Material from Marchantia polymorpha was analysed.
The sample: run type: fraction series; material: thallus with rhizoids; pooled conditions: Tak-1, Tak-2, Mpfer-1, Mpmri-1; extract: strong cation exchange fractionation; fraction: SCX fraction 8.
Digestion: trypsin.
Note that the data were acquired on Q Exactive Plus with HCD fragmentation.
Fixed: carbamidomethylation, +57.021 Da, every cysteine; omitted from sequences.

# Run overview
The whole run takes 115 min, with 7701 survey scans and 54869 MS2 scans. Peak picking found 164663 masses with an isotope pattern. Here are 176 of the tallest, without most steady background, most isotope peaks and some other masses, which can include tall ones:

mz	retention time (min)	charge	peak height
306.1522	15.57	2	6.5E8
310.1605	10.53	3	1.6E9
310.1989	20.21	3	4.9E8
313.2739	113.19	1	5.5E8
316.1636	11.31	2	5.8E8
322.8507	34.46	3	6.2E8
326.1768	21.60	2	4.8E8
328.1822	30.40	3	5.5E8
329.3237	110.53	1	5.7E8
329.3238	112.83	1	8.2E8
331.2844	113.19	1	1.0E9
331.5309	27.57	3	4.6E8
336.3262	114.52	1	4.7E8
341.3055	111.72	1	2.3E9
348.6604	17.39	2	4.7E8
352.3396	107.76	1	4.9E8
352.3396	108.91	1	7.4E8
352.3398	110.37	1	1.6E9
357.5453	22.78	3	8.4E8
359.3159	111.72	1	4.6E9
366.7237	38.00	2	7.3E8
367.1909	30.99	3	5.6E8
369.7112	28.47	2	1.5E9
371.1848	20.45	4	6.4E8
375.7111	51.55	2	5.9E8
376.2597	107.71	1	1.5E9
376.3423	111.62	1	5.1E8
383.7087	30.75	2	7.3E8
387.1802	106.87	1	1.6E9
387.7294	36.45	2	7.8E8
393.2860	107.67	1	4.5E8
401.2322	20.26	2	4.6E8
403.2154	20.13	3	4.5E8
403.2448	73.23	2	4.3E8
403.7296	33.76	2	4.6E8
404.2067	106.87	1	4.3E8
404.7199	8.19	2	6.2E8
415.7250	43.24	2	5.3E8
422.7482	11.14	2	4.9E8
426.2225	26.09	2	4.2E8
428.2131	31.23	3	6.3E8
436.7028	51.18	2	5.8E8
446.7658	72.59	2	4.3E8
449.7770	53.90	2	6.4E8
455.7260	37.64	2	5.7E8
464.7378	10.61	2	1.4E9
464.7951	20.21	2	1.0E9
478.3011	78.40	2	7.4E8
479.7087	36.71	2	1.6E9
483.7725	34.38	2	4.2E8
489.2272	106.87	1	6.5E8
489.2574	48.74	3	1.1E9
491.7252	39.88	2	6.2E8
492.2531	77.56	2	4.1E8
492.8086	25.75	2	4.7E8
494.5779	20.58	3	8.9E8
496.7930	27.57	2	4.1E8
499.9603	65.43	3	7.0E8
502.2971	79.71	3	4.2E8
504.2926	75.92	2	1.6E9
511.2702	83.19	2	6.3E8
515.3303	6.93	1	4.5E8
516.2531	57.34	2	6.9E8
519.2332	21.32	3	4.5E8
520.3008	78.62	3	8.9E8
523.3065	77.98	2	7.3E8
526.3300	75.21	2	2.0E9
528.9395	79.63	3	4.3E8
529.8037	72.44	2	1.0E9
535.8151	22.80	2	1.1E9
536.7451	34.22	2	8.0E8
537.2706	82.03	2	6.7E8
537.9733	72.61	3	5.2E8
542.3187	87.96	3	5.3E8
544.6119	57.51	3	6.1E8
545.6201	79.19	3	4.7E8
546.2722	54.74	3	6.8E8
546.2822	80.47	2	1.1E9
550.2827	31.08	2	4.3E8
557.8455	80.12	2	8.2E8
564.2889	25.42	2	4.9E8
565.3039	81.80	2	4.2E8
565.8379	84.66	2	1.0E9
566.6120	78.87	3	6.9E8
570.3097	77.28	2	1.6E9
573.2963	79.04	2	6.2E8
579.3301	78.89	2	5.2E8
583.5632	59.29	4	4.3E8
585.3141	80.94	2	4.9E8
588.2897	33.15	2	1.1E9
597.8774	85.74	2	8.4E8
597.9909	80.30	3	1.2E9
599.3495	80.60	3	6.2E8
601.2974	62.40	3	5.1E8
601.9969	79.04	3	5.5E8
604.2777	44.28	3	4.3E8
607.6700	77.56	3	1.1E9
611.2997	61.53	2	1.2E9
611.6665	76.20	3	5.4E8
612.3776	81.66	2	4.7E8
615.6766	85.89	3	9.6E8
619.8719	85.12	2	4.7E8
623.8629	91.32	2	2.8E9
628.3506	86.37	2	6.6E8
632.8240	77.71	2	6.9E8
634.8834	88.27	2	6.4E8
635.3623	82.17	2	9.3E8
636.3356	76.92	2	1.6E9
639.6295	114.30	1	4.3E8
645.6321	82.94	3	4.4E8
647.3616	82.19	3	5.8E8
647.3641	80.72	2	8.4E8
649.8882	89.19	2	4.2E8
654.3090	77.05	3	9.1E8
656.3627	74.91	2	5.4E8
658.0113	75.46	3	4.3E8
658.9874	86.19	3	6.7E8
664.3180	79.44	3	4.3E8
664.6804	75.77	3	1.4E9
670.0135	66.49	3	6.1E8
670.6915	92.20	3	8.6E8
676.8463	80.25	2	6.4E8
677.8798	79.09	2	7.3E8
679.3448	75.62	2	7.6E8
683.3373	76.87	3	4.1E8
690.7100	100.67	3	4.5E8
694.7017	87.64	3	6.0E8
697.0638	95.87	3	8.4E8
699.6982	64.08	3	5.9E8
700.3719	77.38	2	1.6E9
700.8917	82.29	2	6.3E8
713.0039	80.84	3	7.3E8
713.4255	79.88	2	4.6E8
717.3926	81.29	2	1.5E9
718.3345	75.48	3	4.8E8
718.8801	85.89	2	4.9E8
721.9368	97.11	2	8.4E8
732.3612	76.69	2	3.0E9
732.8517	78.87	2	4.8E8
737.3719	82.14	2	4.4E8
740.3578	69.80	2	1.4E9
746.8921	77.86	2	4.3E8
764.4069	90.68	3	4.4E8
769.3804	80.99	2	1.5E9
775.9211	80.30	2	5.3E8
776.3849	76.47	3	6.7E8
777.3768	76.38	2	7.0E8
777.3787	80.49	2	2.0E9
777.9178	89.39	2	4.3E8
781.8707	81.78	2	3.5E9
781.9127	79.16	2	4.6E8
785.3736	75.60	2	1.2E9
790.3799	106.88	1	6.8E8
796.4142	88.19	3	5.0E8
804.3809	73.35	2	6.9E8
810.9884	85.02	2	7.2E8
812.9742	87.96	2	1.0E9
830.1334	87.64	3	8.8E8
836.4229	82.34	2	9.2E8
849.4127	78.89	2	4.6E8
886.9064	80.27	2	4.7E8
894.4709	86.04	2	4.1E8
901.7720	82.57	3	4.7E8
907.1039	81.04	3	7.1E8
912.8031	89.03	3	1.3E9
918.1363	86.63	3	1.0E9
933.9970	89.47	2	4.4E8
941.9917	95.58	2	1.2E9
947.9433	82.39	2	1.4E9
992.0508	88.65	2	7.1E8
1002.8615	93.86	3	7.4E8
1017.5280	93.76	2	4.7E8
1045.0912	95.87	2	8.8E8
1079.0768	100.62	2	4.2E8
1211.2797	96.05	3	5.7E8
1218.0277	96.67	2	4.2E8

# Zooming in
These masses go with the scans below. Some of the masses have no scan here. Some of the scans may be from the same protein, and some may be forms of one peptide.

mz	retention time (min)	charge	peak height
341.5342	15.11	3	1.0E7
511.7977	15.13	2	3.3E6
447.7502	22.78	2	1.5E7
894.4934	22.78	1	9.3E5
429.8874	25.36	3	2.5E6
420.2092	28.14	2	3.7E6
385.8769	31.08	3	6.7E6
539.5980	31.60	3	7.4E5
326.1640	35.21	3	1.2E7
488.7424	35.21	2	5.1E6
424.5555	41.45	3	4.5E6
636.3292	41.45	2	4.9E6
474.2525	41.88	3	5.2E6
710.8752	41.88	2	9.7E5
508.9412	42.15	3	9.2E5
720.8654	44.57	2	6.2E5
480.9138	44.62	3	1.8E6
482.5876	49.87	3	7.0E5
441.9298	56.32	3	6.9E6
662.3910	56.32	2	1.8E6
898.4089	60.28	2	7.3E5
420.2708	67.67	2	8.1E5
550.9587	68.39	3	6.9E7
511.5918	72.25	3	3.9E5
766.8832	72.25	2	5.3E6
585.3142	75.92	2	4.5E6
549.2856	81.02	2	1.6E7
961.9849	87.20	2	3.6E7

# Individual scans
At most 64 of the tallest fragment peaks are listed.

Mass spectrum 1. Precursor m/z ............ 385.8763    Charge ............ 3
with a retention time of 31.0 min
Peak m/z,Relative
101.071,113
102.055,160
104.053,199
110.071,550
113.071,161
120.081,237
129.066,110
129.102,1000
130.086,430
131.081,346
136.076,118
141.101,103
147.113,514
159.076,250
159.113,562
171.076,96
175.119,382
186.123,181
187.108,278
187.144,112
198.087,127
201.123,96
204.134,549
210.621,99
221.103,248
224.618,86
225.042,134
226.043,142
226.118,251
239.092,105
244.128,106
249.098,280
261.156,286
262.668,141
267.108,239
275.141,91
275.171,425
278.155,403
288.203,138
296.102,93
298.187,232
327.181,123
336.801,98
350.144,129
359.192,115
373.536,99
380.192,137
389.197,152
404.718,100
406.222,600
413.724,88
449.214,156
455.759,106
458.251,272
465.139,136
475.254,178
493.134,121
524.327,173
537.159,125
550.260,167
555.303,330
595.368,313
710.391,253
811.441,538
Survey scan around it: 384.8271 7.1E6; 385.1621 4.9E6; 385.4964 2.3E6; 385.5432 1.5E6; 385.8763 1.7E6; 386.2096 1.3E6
Putative peptide: ASSVTDAHVLR
Posterior probability: 99%
Competing matches: none in contention
From: IMP-specific 5'-nucleotidase 1 (Mp_3g14220, A0AAF6B0N2)
Peak annotations: 110.07 [H immonium], 131.08 [a2], 159.08 [b2], 175.12 [y1], 262.67 [y4++], 288.20 [y2], 298.19 [y5++], 406.22 [y7++], 455.76 [y8++], 524.33 [y4], 595.37 [y5], 710.39 [y6], 811.44 [y7]

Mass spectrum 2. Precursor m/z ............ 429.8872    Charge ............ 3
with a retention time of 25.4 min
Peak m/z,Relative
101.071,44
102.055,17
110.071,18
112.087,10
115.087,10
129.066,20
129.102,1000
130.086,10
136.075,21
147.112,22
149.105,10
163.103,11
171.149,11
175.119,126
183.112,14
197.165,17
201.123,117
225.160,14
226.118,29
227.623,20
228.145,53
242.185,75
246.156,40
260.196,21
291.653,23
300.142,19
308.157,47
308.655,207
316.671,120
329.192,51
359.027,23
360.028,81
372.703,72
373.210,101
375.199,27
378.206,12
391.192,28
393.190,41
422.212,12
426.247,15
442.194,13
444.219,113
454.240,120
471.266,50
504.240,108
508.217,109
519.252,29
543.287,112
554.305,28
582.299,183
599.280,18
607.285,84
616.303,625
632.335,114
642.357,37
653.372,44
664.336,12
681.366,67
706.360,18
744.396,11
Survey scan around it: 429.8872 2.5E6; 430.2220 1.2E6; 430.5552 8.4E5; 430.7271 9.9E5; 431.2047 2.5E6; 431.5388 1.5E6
Putative peptide: RAPEQVVDAM(+15.99)R
Posterior probability: 99%
Competing matches: none in contention
From: Uncharacterized protein (AXG93_4601s1160, A0A176VZ45)
Peak annotations: 101.07 [Q immonium], 102.06 [E immonium], 112.09 [R-NH3 immonium], 163.10 [b3++], 175.12 [y1], 227.62 [b4++], 228.15 [b2], 291.65 [b5++], 329.19 [y3-CH4SO], 393.19 [y3], 426.25 [a4], 444.22 [y4-CH4SO], 454.24 [b4], 508.22 [y4], 543.29 [y5-CH4SO], 554.31 [a5], 582.30 [b5], 607.29 [y5], 642.36 [y6-CH4SO], 653.37 [a6], 664.34 [b6-NH3], 681.37 [b6], 706.36 [y6]

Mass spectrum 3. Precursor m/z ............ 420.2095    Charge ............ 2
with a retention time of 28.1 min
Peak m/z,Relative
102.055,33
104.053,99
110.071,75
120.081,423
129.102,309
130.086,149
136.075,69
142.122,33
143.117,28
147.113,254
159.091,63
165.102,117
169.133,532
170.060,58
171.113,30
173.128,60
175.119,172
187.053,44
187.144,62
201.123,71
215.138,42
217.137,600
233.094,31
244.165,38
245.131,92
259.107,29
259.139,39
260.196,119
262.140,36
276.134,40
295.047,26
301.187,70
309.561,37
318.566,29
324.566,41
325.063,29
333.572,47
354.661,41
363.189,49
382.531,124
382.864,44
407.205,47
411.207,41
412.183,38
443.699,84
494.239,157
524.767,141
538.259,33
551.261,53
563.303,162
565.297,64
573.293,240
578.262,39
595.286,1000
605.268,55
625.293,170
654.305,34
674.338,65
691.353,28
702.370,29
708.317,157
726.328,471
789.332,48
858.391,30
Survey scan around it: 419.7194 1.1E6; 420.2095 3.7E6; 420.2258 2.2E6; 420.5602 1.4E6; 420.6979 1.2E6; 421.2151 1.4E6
Putative peptide: IMTSMTR
Posterior probability: 98%
Competing matches: none in contention
From: inorganic diphosphatase (AXG93_1913s1340, A0A176WL49)
Peak annotations: 104.05 [M immonium], 175.12 [y1], 217.14 [a2], 245.13 [b2], 259.14 [y2-NH3], 354.66 [y6-H2O++], 407.21 [y3], 411.21 [p-H2O++], 494.24 [y4], 578.26 [y5-NH3], 595.29 [y5], 708.32 [y6-H2O], 726.33 [y6]

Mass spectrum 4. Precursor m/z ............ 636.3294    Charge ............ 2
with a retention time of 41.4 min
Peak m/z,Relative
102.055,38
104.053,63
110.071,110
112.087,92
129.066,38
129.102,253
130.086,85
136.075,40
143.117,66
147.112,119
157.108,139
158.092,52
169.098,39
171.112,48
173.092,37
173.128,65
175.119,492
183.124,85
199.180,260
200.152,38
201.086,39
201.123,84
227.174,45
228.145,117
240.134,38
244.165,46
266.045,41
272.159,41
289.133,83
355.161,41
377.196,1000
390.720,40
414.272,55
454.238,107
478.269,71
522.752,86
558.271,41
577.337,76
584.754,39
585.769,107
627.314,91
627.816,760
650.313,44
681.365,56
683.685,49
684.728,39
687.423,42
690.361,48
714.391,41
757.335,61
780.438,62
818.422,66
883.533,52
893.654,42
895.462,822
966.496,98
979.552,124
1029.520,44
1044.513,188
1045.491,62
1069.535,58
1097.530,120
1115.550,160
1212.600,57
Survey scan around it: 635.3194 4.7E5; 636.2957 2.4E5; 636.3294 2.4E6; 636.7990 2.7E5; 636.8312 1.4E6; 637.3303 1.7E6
Relative to scan 2, the neutral mass is about 16.00 Da lighter. Recurring here: that scan's b2, b4, b6 and y1. Shifted by that mass: that scan's y3 to 377.20, y6 to 690.36.
Putative peptide: RAPEQVVDAMR
Posterior probability: 99%
Competing matches: none in contention
From: Uncharacterized protein (AXG93_4601s1160, A0A176VZ45)
Peak annotations: 102.06 [E immonium], 104.05 [M immonium], 112.09 [R-NH3 immonium], 157.11 [y1-H2O], 158.09 [y1-NH3], 169.10 [int(AP)], 175.12 [y1], 200.15 [a2], 228.15 [b2], 289.13 [y2-NH3], 355.16 [int(PEQ)], 377.20 [y3], 390.72 [b7++], 454.24 [b4], 522.75 [y9++], 558.27 [y10++], 627.31 [p-H2O++], 627.82 [p-NH3++], 681.37 [b6], 690.36 [y6], 780.44 [b7], 818.42 [y7], 895.46 [b8], 966.50 [b9], 1044.51 [y9], 1097.53 [b10], 1115.55 [y10]

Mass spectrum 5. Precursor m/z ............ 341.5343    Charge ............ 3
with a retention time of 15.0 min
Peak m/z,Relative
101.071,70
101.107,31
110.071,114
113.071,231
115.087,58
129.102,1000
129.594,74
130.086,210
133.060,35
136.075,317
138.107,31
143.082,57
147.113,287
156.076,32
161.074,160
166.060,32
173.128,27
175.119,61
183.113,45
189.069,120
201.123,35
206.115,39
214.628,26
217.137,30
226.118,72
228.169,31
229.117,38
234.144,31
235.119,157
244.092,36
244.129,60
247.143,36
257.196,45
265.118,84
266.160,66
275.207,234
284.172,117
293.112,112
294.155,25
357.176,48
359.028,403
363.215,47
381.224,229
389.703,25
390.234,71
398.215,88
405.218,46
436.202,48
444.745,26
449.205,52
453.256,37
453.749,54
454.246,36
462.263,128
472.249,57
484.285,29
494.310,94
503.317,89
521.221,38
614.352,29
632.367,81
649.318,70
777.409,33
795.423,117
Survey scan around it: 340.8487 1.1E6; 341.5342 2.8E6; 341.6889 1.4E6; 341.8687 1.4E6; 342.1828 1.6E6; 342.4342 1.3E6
Putative peptide: VKYELDKK
Posterior probability: 99%
Competing matches: none in contention
From: inorganic diphosphatase (AXG93_1913s1340, A0A176WL49)
Peak annotations: 101.11 [K immonium], 129.10 [y1-H2O], 129.59 [y2-NH3++], 130.09 [y1-NH3], 136.08 [Y immonium], 138.11 [y2++], 147.11 [y1], 228.17 [b2], 257.20 [y2-H2O], 275.21 [y2], 389.70 [y6-NH3++], 390.23 [y3], 398.22 [y6++], 453.26 [y7-H2O++], 453.75 [y7-NH3++], 462.26 [y7++], 503.32 [y4], 521.22 [int(YELD)], 614.35 [y5-H2O], 632.37 [y5], 777.41 [y6-H2O], 795.42 [y6]

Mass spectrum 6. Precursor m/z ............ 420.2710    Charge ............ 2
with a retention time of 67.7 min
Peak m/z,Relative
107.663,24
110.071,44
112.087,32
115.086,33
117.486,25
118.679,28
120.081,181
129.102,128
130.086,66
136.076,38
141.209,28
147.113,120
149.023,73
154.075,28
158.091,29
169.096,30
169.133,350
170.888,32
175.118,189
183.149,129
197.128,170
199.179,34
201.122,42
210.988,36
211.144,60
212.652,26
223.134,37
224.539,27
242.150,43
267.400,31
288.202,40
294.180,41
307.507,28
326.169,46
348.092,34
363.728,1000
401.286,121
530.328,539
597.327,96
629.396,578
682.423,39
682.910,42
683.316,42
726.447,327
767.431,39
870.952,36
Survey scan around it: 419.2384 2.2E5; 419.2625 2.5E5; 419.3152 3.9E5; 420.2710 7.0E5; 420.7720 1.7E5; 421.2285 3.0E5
Putative peptide: LPVELIR
Posterior probability: 85%
Competing matches: IPVEILR - 10%
From: IMP-specific 5'-nucleotidase 1 (Mp_3g14220, A0AAF6B0N2)
Peak annotations for the leading candidate: 112.09 [R-NH3 immonium], 158.09 [y1-NH3], 169.13 [int(PV-CO)], 175.12 [y1], 183.15 [a2], 197.13 [int(PV)], 211.14 [b2], 288.20 [y2], 326.17 [int(PVE)], 363.73 [y6++], 401.29 [y3], 530.33 [y4], 629.40 [y5], 726.45 [y6]

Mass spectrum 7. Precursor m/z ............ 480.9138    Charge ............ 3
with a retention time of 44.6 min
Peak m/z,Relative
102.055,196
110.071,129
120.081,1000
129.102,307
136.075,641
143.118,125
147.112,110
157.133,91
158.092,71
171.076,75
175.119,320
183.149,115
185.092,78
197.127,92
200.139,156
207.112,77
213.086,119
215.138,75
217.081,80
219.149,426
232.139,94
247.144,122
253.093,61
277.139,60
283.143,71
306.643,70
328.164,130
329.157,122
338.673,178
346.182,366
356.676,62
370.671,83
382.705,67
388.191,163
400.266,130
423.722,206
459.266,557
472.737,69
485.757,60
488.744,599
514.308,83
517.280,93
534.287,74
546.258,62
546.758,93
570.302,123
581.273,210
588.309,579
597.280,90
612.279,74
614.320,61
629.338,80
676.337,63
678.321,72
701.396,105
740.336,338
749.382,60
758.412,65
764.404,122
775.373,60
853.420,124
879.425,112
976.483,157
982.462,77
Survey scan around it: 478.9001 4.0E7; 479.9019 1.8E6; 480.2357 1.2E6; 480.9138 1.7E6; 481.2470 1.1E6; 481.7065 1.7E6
Putative peptide: LVHDM(+15.99)AGLELNGR
Posterior probability: 99%
Competing matches: none in contention
From: AAA+ ATPase domain-containing protein (Mp_4g17880, A0AAF6BB02)
Peak annotations: 102.06 [E immonium], 110.07 [H immonium], 158.09 [y1-NH3], 175.12 [y1], 232.14 [y2], 306.64 [b5++], 329.16 [y3-NH3], 346.18 [y3], 370.67 [b7++], 459.27 [y4], 488.74 [y9++], 546.26 [y10++], 570.30 [y5-H2O], 588.31 [y5], 612.28 [b5], 676.34 [b7-CH4SO], 701.40 [y6], 740.34 [b7], 758.41 [y7], 853.42 [b8], 976.48 [y9], 982.46 [b9]

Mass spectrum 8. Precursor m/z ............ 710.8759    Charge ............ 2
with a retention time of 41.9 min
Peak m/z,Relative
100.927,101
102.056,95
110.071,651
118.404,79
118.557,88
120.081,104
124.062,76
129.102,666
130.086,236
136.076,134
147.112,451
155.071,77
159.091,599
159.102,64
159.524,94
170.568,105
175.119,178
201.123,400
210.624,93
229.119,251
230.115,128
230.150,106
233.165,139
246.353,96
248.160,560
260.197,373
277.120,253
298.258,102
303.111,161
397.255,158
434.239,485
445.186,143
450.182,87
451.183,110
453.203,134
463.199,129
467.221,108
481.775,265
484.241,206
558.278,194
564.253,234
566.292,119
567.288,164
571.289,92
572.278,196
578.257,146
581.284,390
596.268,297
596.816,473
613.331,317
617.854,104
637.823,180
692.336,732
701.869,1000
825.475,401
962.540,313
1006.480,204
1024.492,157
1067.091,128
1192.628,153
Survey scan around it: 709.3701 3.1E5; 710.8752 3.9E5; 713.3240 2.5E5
Putative peptide: EVTEHLVSEHLK
Posterior probability: 99%
Competing matches: none in contention
From: AAA+ ATPase domain-containing protein (Mp_4g17880, A0AAF6BB02)
Peak annotations: 102.06 [a1], 110.07 [H immonium], 129.10 [y1-H2O], 130.09 [y1-NH3], 147.11 [y1], 201.12 [a2], 229.12 [b2], 260.20 [y2], 397.26 [y3], 467.22 [int(VTEH)], 481.78 [y8++], 572.28 [b10-H2O++], 578.26 [b5-H2O], 581.28 [b10++], 596.27 [b5], 596.82 [y10++], 613.33 [y5], 637.82 [b11++], 701.87 [p-H2O++], 825.48 [y7], 962.54 [y8], 1006.48 [b9-H2O], 1024.49 [b9], 1192.63 [y10]

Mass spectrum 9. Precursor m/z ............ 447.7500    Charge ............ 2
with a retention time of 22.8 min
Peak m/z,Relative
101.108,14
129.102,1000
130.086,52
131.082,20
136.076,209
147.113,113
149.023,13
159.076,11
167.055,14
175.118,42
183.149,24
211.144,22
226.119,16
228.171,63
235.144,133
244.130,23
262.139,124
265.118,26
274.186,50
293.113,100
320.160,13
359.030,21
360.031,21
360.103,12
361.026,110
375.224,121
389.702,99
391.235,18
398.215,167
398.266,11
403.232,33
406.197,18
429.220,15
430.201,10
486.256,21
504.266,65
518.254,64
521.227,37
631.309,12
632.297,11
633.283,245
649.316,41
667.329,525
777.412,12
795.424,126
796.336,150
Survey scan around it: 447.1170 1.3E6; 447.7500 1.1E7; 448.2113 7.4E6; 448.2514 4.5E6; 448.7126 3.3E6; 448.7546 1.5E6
Relative to scan 5, this peptide measures about 128.10 Da lighter. The peaks in common include scan 5's b2 and y1. Shifted by that mass, divided by the ion's charge: that scan's y3 to 262.14 (y2 here), y4 to 375.22 (y3 here), y5 to 504.27 (y4 here), y6 to 667.33 (y5 here), y7++ to 398.22 (y6++ here).
Putative peptide: VKYELDK
Posterior probability: 99%
Competing matches: none in contention
From: inorganic diphosphatase (AXG93_1913s1340, A0A176WL49)
Peak annotations: 101.11 [K immonium], 129.10 [y1-H2O], 130.09 [y1-NH3], 136.08 [Y immonium], 147.11 [y1], 211.14 [b2-NH3], 228.17 [b2], 244.13 [y2-H2O], 262.14 [y2], 265.12 [int(YE-CO)], 293.11 [int(YE)], 375.22 [y3], 389.70 [y6-NH3++], 391.24 [b3], 398.22 [y6++], 406.20 [int(YEL)], 486.26 [y4-H2O], 504.27 [y4], 521.23 [int(YELD)], 649.32 [y5-H2O], 667.33 [y5], 777.41 [y6-H2O], 795.42 [y6]

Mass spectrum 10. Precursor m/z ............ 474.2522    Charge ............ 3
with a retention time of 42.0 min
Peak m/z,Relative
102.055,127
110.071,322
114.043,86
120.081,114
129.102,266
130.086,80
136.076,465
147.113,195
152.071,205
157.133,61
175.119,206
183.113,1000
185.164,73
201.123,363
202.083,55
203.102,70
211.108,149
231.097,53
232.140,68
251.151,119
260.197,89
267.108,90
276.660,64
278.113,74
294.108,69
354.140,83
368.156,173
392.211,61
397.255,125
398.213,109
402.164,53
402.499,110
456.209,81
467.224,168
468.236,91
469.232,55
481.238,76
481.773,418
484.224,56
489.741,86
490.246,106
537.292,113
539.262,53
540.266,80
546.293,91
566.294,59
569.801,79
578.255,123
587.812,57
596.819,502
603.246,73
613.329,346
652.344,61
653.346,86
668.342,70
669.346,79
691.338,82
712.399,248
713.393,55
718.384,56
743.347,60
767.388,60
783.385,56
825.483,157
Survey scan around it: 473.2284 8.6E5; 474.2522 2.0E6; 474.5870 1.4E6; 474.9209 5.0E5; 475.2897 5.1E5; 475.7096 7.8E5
The same neutral mass as scan 8, at another charge and at about the same time. Recurring here: scan 8's y1, y2, y3, y5, y7, y8++ and y10++.
Putative peptide: EVTEHLVSEHLK
Posterior probability: 99%
Competing matches: none in contention
From: AAA+ ATPase domain-containing protein (Mp_4g17880, A0AAF6BB02)
Peak annotations: 102.06 [a1], 110.07 [H immonium], 129.10 [y1-H2O], 130.09 [y1-NH3], 147.11 [y1], 201.12 [a2], 203.10 [int(TE-CO)], 211.11 [b2-H2O], 231.10 [int(TE)], 251.15 [int(HL)], 260.20 [y2], 267.11 [int(EH)], 354.14 [int(SEH)], 368.16 [int(TEH)], 397.26 [y3], 398.21 [y10+++], 467.22 [int(VTEH)], 481.24 [int(TEHL)], 481.77 [y8++], 537.29 [y9-H2O++], 546.29 [y9++], 578.26 [b5-H2O], 587.81 [y10-H2O++], 596.82 [y10++], 613.33 [y5], 691.34 [b6-H2O], 712.40 [y6], 825.48 [y7]

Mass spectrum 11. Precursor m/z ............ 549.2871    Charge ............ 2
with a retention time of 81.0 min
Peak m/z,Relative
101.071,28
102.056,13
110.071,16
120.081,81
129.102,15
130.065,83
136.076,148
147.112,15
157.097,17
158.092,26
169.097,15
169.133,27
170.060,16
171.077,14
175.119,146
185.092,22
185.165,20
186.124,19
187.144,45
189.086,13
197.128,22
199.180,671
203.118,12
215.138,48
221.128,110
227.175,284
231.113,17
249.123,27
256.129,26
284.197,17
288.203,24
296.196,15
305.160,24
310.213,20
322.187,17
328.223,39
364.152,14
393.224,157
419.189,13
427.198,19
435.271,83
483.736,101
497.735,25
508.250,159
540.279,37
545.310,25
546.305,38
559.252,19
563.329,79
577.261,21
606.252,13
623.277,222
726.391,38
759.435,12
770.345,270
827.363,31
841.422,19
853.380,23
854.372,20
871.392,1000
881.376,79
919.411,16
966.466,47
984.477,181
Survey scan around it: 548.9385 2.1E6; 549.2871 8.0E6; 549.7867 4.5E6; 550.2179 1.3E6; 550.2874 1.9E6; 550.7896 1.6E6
Putative peptide: ILTFDDAFR
Posterior probability: 99%
Competing matches: none in contention
From: AAA+ ATPase domain-containing protein (Mp_4g17880, A0AAF6BB02)
Peak annotations: 120.08 [F immonium], 158.09 [y1-NH3], 175.12 [y1], 187.14 [int(LT-CO)], 197.13 [int(LT-H2O)], 199.18 [a2], 215.14 [int(LT)], 221.13 [int(TF-CO)], 227.18 [b2], 231.11 [int(TF-H2O)], 249.12 [int(TF)], 305.16 [y2-NH3], 310.21 [b3-H2O], 322.19 [y2], 328.22 [b3], 364.15 [int(TFD)], 393.22 [y3], 427.20 [y7-H2O++], 483.74 [y8-H2O++], 508.25 [y4], 540.28 [p-H2O++], 606.25 [y5-NH3], 623.28 [y5], 770.35 [y6], 853.38 [y7-H2O], 854.37 [y7-NH3], 871.39 [y7], 966.47 [y8-H2O], 984.48 [y8]

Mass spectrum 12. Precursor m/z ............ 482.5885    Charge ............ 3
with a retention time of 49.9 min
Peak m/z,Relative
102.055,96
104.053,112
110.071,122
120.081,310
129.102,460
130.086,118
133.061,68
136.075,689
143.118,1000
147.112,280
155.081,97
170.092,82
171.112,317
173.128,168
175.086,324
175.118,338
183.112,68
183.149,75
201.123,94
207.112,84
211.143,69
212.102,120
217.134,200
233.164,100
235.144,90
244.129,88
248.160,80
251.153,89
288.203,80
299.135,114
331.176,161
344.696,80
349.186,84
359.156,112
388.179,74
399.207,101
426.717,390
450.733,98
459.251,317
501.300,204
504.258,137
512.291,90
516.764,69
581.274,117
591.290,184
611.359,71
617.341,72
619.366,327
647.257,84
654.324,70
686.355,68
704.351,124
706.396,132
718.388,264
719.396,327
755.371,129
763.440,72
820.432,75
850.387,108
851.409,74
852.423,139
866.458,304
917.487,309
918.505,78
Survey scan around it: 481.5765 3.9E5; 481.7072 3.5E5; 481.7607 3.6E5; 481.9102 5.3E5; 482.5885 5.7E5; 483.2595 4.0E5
Putative peptide: GISGVDPNSPPHLR
Posterior probability: 99%
Competing matches: none in contention
From: Mediator of RNA polymerase II transcription subunit 14 (AXG93_1409s1240, A0A176WIA4)
Peak annotations: 110.07 [H immonium], 143.12 [a2], 171.11 [b2], 175.12 [y1], 244.13 [int(SGV)], 288.20 [y2], 299.14 [int(PNS)], 344.70 [y6-H2O++], 359.16 [int(SGVD)], 450.73 [y8-NH3++], 459.25 [y8++], 516.76 [y9++], 619.37 [y5], 686.36 [y13-NH3++], 706.40 [y6], 820.43 [y7], 917.49 [y8]

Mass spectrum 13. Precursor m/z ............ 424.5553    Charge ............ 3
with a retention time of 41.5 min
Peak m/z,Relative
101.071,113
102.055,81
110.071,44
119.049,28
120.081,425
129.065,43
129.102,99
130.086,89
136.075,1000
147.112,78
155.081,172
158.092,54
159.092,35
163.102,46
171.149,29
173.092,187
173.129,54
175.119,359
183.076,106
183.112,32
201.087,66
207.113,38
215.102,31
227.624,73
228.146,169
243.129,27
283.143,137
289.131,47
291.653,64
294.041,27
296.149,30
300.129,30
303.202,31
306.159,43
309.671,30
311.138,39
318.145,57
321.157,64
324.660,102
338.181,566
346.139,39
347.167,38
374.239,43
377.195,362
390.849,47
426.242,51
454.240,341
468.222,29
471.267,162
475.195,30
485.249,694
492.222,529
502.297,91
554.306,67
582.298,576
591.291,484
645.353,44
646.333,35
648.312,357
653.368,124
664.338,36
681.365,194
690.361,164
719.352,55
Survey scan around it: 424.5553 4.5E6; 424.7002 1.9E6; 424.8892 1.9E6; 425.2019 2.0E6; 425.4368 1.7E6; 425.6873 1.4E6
The same neutral mass as scan 4, at another charge and at about the same time. The peaks in common include that scan's b2, b4, b6, y1, y3 and y6.
Putative peptide: RAPEQVVDAMR
Posterior probability: 99%
Competing matches: none in contention
From: Uncharacterized protein (AXG93_4601s1160, A0A176VZ45)
Peak annotations: 101.07 [Q immonium], 102.06 [E immonium], 158.09 [y1-NH3], 163.10 [b3++], 175.12 [y1], 215.10 [int(VD)], 227.62 [b4++], 228.15 [b2], 283.14 [b5-NH3++], 289.13 [y2-NH3], 291.65 [b5++], 296.15 [y5++], 306.16 [y2], 377.20 [y3], 426.24 [a4], 454.24 [b4], 475.20 [y4-NH3], 492.22 [y4], 554.31 [a5], 582.30 [b5], 591.29 [y5], 653.37 [a6], 664.34 [b6-NH3], 681.37 [b6], 690.36 [y6]

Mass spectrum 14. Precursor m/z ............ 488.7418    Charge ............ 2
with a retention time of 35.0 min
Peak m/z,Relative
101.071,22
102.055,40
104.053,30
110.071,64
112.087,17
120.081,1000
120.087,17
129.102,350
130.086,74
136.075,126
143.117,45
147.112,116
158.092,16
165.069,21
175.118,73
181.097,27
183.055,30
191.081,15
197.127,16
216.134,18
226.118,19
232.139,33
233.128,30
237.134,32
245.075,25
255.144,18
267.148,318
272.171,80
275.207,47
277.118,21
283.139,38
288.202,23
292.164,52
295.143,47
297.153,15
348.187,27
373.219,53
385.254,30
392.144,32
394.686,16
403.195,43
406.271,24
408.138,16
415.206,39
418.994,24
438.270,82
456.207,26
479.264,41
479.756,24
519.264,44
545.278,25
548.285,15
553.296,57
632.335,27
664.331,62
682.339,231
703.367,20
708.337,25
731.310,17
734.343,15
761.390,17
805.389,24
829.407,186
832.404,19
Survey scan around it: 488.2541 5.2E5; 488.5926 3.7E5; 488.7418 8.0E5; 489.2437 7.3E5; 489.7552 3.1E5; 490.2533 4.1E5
Putative peptide: FFEDYKK
Posterior probability: 99%
Competing matches: none in contention
From: inorganic diphosphatase (AXG93_1913s1340, A0A176WL49)
Peak annotations: 102.06 [E immonium], 120.08 [F immonium], 129.10 [y1-H2O], 130.09 [y1-NH3], 136.08 [Y immonium], 147.11 [y1], 245.08 [int(ED)], 267.15 [a2], 275.21 [y2], 277.12 [int(FE)], 292.16 [int(YK)], 295.14 [b2], 392.14 [int(FED)], 408.14 [int(EDY)], 415.21 [y6++], 438.27 [y3], 553.30 [y4], 664.33 [y5-H2O], 682.34 [y5], 829.41 [y6]

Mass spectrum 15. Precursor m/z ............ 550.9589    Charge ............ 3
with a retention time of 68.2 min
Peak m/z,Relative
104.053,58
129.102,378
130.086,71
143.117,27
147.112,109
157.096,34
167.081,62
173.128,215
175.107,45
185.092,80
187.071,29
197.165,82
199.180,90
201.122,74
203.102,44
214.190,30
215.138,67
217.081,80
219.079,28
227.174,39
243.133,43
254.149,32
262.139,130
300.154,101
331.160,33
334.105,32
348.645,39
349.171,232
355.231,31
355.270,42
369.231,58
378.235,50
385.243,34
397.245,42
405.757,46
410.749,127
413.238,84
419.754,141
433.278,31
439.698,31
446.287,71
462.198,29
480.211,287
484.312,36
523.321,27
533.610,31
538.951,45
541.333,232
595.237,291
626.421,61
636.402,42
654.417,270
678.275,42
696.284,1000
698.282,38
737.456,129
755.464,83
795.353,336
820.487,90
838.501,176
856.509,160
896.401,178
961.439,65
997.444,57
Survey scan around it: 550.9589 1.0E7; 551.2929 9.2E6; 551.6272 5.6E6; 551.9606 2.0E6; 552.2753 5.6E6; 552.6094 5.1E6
Putative peptide: no peptide assigned

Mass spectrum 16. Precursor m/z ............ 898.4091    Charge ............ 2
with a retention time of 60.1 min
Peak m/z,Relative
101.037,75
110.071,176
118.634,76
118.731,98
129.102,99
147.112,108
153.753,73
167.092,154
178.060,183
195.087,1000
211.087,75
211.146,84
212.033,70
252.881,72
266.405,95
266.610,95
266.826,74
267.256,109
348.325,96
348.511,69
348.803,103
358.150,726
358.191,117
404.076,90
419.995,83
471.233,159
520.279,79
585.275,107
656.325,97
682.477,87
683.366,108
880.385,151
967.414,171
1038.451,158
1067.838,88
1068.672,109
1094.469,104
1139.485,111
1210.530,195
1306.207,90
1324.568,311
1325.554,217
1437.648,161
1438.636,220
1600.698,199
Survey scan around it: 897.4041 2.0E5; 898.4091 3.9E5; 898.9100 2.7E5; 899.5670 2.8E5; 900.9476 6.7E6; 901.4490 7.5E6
Putative peptide: no confident match

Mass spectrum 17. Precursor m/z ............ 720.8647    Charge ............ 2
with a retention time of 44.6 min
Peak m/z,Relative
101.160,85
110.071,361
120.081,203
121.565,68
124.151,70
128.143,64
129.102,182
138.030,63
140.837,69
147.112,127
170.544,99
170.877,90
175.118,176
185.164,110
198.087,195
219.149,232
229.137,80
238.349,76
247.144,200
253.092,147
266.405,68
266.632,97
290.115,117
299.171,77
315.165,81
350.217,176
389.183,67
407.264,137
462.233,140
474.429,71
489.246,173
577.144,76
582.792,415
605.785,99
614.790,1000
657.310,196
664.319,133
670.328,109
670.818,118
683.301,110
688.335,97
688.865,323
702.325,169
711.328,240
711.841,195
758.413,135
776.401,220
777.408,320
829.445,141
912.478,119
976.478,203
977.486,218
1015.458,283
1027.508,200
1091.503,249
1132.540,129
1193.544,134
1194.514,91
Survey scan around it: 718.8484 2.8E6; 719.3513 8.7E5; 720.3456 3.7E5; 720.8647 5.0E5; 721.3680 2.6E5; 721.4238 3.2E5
Same neutral mass as scan 7, in a different charge state and at about the same time. The peaks in common include that scan's y1, y7 and y9.
Putative peptide: LVHDM(+15.99)AGLELNGR
Posterior probability: 99%
Competing matches: none in contention
From: AAA+ ATPase domain-containing protein (Mp_4g17880, A0AAF6BB02)
Peak annotations: 110.07 [H immonium], 175.12 [y1], 185.16 [a2], 350.22 [b3], 389.18 [int(M(+15.99)AGL)], 605.79 [y11-H2O++], 614.79 [y11++], 664.32 [y12++], 683.30 [b6], 688.87 [p-CH4SO++], 758.41 [y7], 829.45 [y8], 912.48 [y9-CH4SO], 976.48 [y9], 977.49 [y9 M+1], 1027.51 [y10-CH4SO], 1091.50 [y10]

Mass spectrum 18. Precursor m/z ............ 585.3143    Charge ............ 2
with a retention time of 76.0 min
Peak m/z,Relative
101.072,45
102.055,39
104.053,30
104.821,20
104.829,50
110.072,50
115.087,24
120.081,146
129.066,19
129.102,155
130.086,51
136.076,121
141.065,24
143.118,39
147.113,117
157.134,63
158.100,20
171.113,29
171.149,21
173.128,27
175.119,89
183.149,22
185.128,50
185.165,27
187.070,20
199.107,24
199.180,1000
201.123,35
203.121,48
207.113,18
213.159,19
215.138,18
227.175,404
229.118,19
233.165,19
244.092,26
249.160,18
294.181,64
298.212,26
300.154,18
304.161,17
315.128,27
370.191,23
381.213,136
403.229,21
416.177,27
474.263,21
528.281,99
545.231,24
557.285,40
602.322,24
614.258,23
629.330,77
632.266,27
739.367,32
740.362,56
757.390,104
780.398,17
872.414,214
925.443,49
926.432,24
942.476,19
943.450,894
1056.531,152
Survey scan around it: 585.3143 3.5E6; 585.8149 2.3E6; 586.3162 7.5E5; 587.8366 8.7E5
Putative peptide: LLADQTFSFK
Posterior probability: 99%
Competing matches: none in contention
From: AAA+ ATPase domain-containing protein (Mp_4g17880, A0AAF6BB02)
Peak annotations: 101.07 [Q immonium], 120.08 [F immonium], 129.10 [y1-H2O], 130.09 [y1-NH3], 147.11 [y1], 157.13 [int(LA-CO)], 185.13 [int(LA)], 187.07 [int(AD)], 199.18 [a2], 227.18 [b2], 244.09 [int(DQ)], 294.18 [y2], 298.21 [b3], 300.15 [int(LAD)], 315.13 [int(ADQ)], 370.19 [y6-H2O++], 381.21 [y3], 416.18 [int(ADQT)], 528.28 [y4], 629.33 [y5], 740.36 [y6-NH3], 757.39 [y6], 872.41 [y7], 925.44 [y8-H2O], 926.43 [y8-NH3], 943.45 [y8], 1056.53 [y9]

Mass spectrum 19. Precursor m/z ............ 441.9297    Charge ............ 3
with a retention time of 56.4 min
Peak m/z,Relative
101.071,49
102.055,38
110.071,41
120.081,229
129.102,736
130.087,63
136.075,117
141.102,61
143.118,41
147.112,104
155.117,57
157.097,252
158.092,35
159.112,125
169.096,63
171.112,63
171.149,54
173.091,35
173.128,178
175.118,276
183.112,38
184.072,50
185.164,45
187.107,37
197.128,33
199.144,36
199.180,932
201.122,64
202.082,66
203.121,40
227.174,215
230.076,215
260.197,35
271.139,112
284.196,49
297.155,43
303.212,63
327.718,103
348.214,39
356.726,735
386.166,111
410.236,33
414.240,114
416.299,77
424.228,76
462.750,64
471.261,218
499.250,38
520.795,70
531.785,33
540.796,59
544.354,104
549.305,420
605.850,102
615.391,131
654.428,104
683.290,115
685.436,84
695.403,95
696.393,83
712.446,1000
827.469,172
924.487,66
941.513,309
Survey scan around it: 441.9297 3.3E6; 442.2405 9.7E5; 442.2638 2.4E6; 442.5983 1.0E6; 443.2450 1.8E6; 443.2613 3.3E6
Putative peptide: LLGVNDPAQLKR
Posterior probability: 99%
Competing matches: none in contention
From: Uncharacterized protein (AXG93_4601s1160, A0A176VZ45)
Peak annotations: 101.07 [Q immonium], 129.10 [int(GV-CO)], 141.10 [int(PA-CO)], 143.12 [int(LG-CO)], 157.10 [int(GV)], 158.09 [y1-NH3], 169.10 [int(PA)], 171.11 [int(LG)], 175.12 [y1], 199.18 [a2], 202.08 [int(ND-CO)], 227.17 [b2], 230.08 [int(ND)], 271.14 [int(GVN)], 284.20 [b3], 297.16 [int(PAQ)], 303.21 [y2], 348.21 [y6-NH3++], 356.73 [y6++], 386.17 [int(GVND)], 410.24 [int(PAQL)], 414.24 [y7++], 416.30 [y3], 462.75 [y8-NH3++], 471.26 [y8++], 520.80 [y9++], 540.80 [y10-NH3++], 544.35 [y4], 549.31 [y10++], 605.85 [y11++], 615.39 [y5], 712.45 [y6], 827.47 [y7], 924.49 [y8-NH3], 941.51 [y8]

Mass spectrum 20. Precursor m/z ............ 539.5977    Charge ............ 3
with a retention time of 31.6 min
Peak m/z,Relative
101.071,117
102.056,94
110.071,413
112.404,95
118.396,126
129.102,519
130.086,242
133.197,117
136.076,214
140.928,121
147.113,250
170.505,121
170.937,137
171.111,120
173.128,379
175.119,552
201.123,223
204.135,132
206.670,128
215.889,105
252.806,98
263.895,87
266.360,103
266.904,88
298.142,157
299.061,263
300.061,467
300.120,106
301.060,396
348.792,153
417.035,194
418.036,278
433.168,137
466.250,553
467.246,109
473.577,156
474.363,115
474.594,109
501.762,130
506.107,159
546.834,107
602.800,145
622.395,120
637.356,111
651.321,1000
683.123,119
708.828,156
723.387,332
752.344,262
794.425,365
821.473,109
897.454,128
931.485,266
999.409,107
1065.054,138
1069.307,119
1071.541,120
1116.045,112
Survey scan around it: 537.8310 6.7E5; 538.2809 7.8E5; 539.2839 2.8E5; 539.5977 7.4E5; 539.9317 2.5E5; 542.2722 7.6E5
Putative peptide: ISDPSDAHAGSLPGHR
Posterior probability: 99%
Competing matches: none in contention
From: Peroxiredoxin-like 2A (Mp_3g23520, A0AAF6B405)
Peak annotations: 110.07 [H immonium], 173.13 [a2], 175.12 [y1], 201.12 [b2], 298.14 [b3-H2O], 300.12 [int(SDP)], 466.25 [y4], 501.76 [y10++], 602.80 [y12++], 651.32 [y13++], 708.83 [y14++], 723.39 [y7], 752.34 [y15++], 794.43 [y8], 931.49 [y9]

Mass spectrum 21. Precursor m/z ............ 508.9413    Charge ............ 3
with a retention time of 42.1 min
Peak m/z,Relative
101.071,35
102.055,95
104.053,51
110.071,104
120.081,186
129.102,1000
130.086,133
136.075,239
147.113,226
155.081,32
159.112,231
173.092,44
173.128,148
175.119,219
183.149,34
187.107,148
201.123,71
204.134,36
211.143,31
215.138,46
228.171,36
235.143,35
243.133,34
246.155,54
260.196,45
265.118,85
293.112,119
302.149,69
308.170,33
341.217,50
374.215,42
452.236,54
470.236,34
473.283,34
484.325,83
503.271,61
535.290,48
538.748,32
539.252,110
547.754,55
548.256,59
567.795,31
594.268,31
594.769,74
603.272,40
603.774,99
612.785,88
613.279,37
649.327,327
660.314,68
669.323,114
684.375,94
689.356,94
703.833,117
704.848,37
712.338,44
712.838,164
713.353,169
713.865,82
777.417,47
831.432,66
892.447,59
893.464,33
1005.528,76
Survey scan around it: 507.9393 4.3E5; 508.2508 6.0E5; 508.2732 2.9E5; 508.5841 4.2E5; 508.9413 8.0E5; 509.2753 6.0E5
Compared with scan 9, this peptide measures about 630.32 Da heavier. Recurring here: scan 9's b2 and y1. Shifted by that mass: scan 9's y2 to 892.45 (y8 here), y3 to 1005.53 (y9 here).
Putative peptide: VKYELDKNSGMIK
Posterior probability: 99%
Competing matches: none in contention
From: a variant or close relative of inorganic diphosphatase (AXG93_1913s1340, A0A176WL49)
Peak annotations: 102.06 [E immonium], 104.05 [M immonium], 129.10 [y1-H2O], 130.09 [y1-NH3], 136.08 [Y immonium], 147.11 [y1], 211.14 [b2-NH3], 228.17 [b2], 260.20 [y2], 374.22 [y3-NH3], 503.27 [y9++], 535.29 [y5], 567.80 [b10++], 649.33 [y6], 704.85 [y12-NH3++], 777.42 [y7], 892.45 [y8], 1005.53 [y9]

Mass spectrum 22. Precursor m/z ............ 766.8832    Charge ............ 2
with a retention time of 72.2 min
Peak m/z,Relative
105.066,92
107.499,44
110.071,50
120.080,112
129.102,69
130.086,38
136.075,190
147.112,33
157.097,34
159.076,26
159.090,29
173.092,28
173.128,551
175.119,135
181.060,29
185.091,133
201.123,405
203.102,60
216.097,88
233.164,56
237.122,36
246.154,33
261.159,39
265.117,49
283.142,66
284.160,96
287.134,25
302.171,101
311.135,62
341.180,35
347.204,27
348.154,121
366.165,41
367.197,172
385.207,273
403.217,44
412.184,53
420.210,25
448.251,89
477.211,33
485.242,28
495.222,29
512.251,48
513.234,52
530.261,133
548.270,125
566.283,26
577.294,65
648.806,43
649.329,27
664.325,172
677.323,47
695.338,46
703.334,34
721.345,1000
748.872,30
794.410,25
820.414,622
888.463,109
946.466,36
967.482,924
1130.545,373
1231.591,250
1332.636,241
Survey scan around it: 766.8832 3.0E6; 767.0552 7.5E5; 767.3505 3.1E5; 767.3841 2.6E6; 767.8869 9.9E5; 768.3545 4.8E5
Putative peptide: SITTYFVGSETTAR
Posterior probability: 99%
Competing matches: none in contention
From: GOST seven transmembrane domain-containing protein (AXG93_702s1270, A0A176WA64)
Peak annotations: 120.08 [F immonium], 129.10 [int(VG-CO)], 136.08 [Y immonium], 157.10 [int(VG)], 173.09 [int(TA)], 173.13 [a2], 175.12 [y1], 185.09 [int(TT-H2O)], 201.12 [b2], 203.10 [int(TT)], 237.12 [int(TY-CO)], 246.15 [y2], 265.12 [int(TY)], 284.16 [b3-H2O], 302.17 [b3], 347.20 [y3], 348.15 [int(TTY-H2O)], 366.17 [int(TTY)], 385.21 [b4-H2O], 403.22 [b4], 412.18 [int(TYF)], 448.25 [y4], 513.23 [int(TTYF)], 548.27 [b5-H2O], 566.28 [b5], 577.29 [y5], 664.33 [y6], 695.34 [b6-H2O], 703.33 [y7-H2O], 721.35 [y7], 794.41 [b7-H2O], 820.41 [y8], 967.48 [y9], 1130.55 [y10], 1231.59 [y11], 1332.64 [y12]

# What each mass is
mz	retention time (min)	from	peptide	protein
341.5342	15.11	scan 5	VKYELDKK	inorganic diphosphatase (A0A176WL49)
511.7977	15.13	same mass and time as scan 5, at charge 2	VKYELDKK	inorganic diphosphatase (A0A176WL49)
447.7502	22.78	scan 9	VKYELDK	inorganic diphosphatase (A0A176WL49)
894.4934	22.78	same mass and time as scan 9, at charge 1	VKYELDK	inorganic diphosphatase (A0A176WL49)
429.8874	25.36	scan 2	RAPEQVVDAM(+15.99)R	Uncharacterized protein (A0A176VZ45)
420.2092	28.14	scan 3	IMTSMTR	inorganic diphosphatase (A0A176WL49)
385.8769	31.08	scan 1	ASSVTDAHVLR	IMP-specific 5'-nucleotidase 1 (A0AAF6B0N2)
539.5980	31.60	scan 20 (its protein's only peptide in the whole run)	ISDPSDAHAGSLPGHR	Peroxiredoxin-like 2A (A0AAF6B405) (rests on one peptide)
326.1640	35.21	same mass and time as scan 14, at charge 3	FFEDYKK	inorganic diphosphatase (A0A176WL49)
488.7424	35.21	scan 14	FFEDYKK	inorganic diphosphatase (A0A176WL49)
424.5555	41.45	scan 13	RAPEQVVDAMR	Uncharacterized protein (A0A176VZ45)
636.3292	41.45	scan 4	RAPEQVVDAMR	Uncharacterized protein (A0A176VZ45)
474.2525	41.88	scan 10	EVTEHLVSEHLK	AAA+ ATPase domain-containing protein (A0AAF6BB02)
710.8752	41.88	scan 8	EVTEHLVSEHLK	AAA+ ATPase domain-containing protein (A0AAF6BB02)
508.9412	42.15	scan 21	VKYELDKNSGMIK	a variant or close relative of inorganic diphosphatase (A0A176WL49)
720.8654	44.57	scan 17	LVHDM(+15.99)AGLELNGR	AAA+ ATPase domain-containing protein (A0AAF6BB02)
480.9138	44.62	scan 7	LVHDM(+15.99)AGLELNGR	AAA+ ATPase domain-containing protein (A0AAF6BB02)
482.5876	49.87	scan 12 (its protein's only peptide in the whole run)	GISGVDPNSPPHLR	Mediator of RNA polymerase II transcription subunit 14 (A0A176WIA4) (rests on one peptide)
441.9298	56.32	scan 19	LLGVNDPAQLKR	Uncharacterized protein (A0A176VZ45)
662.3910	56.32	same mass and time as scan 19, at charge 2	LLGVNDPAQLKR	Uncharacterized protein (A0A176VZ45)
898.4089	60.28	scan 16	unlabelled	-
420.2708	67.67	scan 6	LPVELIR	IMP-specific 5'-nucleotidase 1 (A0AAF6B0N2)
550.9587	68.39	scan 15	unlabelled	-
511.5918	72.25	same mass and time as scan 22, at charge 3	SITTYFVGSETTAR	GOST seven transmembrane domain-containing protein (A0A176WA64)
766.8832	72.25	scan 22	SITTYFVGSETTAR	GOST seven transmembrane domain-containing protein (A0A176WA64)
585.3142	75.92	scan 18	LLADQTFSFK	AAA+ ATPase domain-containing protein (A0AAF6BB02)
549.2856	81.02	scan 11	ILTFDDAFR	AAA+ ATPase domain-containing protein (A0AAF6BB02)
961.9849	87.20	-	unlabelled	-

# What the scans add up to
- Scans 1 and 6: 2 peptides of IMP-specific 5'-nucleotidase 1 (Mp_3g14220, A0AAF6B0N2). These scans cover residues 234-244 and 486-492 of its 614 residues.
- Scans 2, 4, 13 and 19: 2 peptides of Uncharacterized protein (AXG93_4601s1160, A0A176VZ45). These scans cover residues 250-260 and 420-431 of its 487 residues.
- Scans 3, 5, 9, 14 and 21: 5 peptides of inorganic diphosphatase (AXG93_1913s1340, A0A176WL49) or of its close relatives.
- Scans 7, 8, 10, 11, 17 and 18: 4 peptides of AAA+ ATPase domain-containing protein (Mp_4g17880, A0AAF6BB02). These scans cover residues 124-133, 435-446, 576-584 and 624-636 of its 678 residues.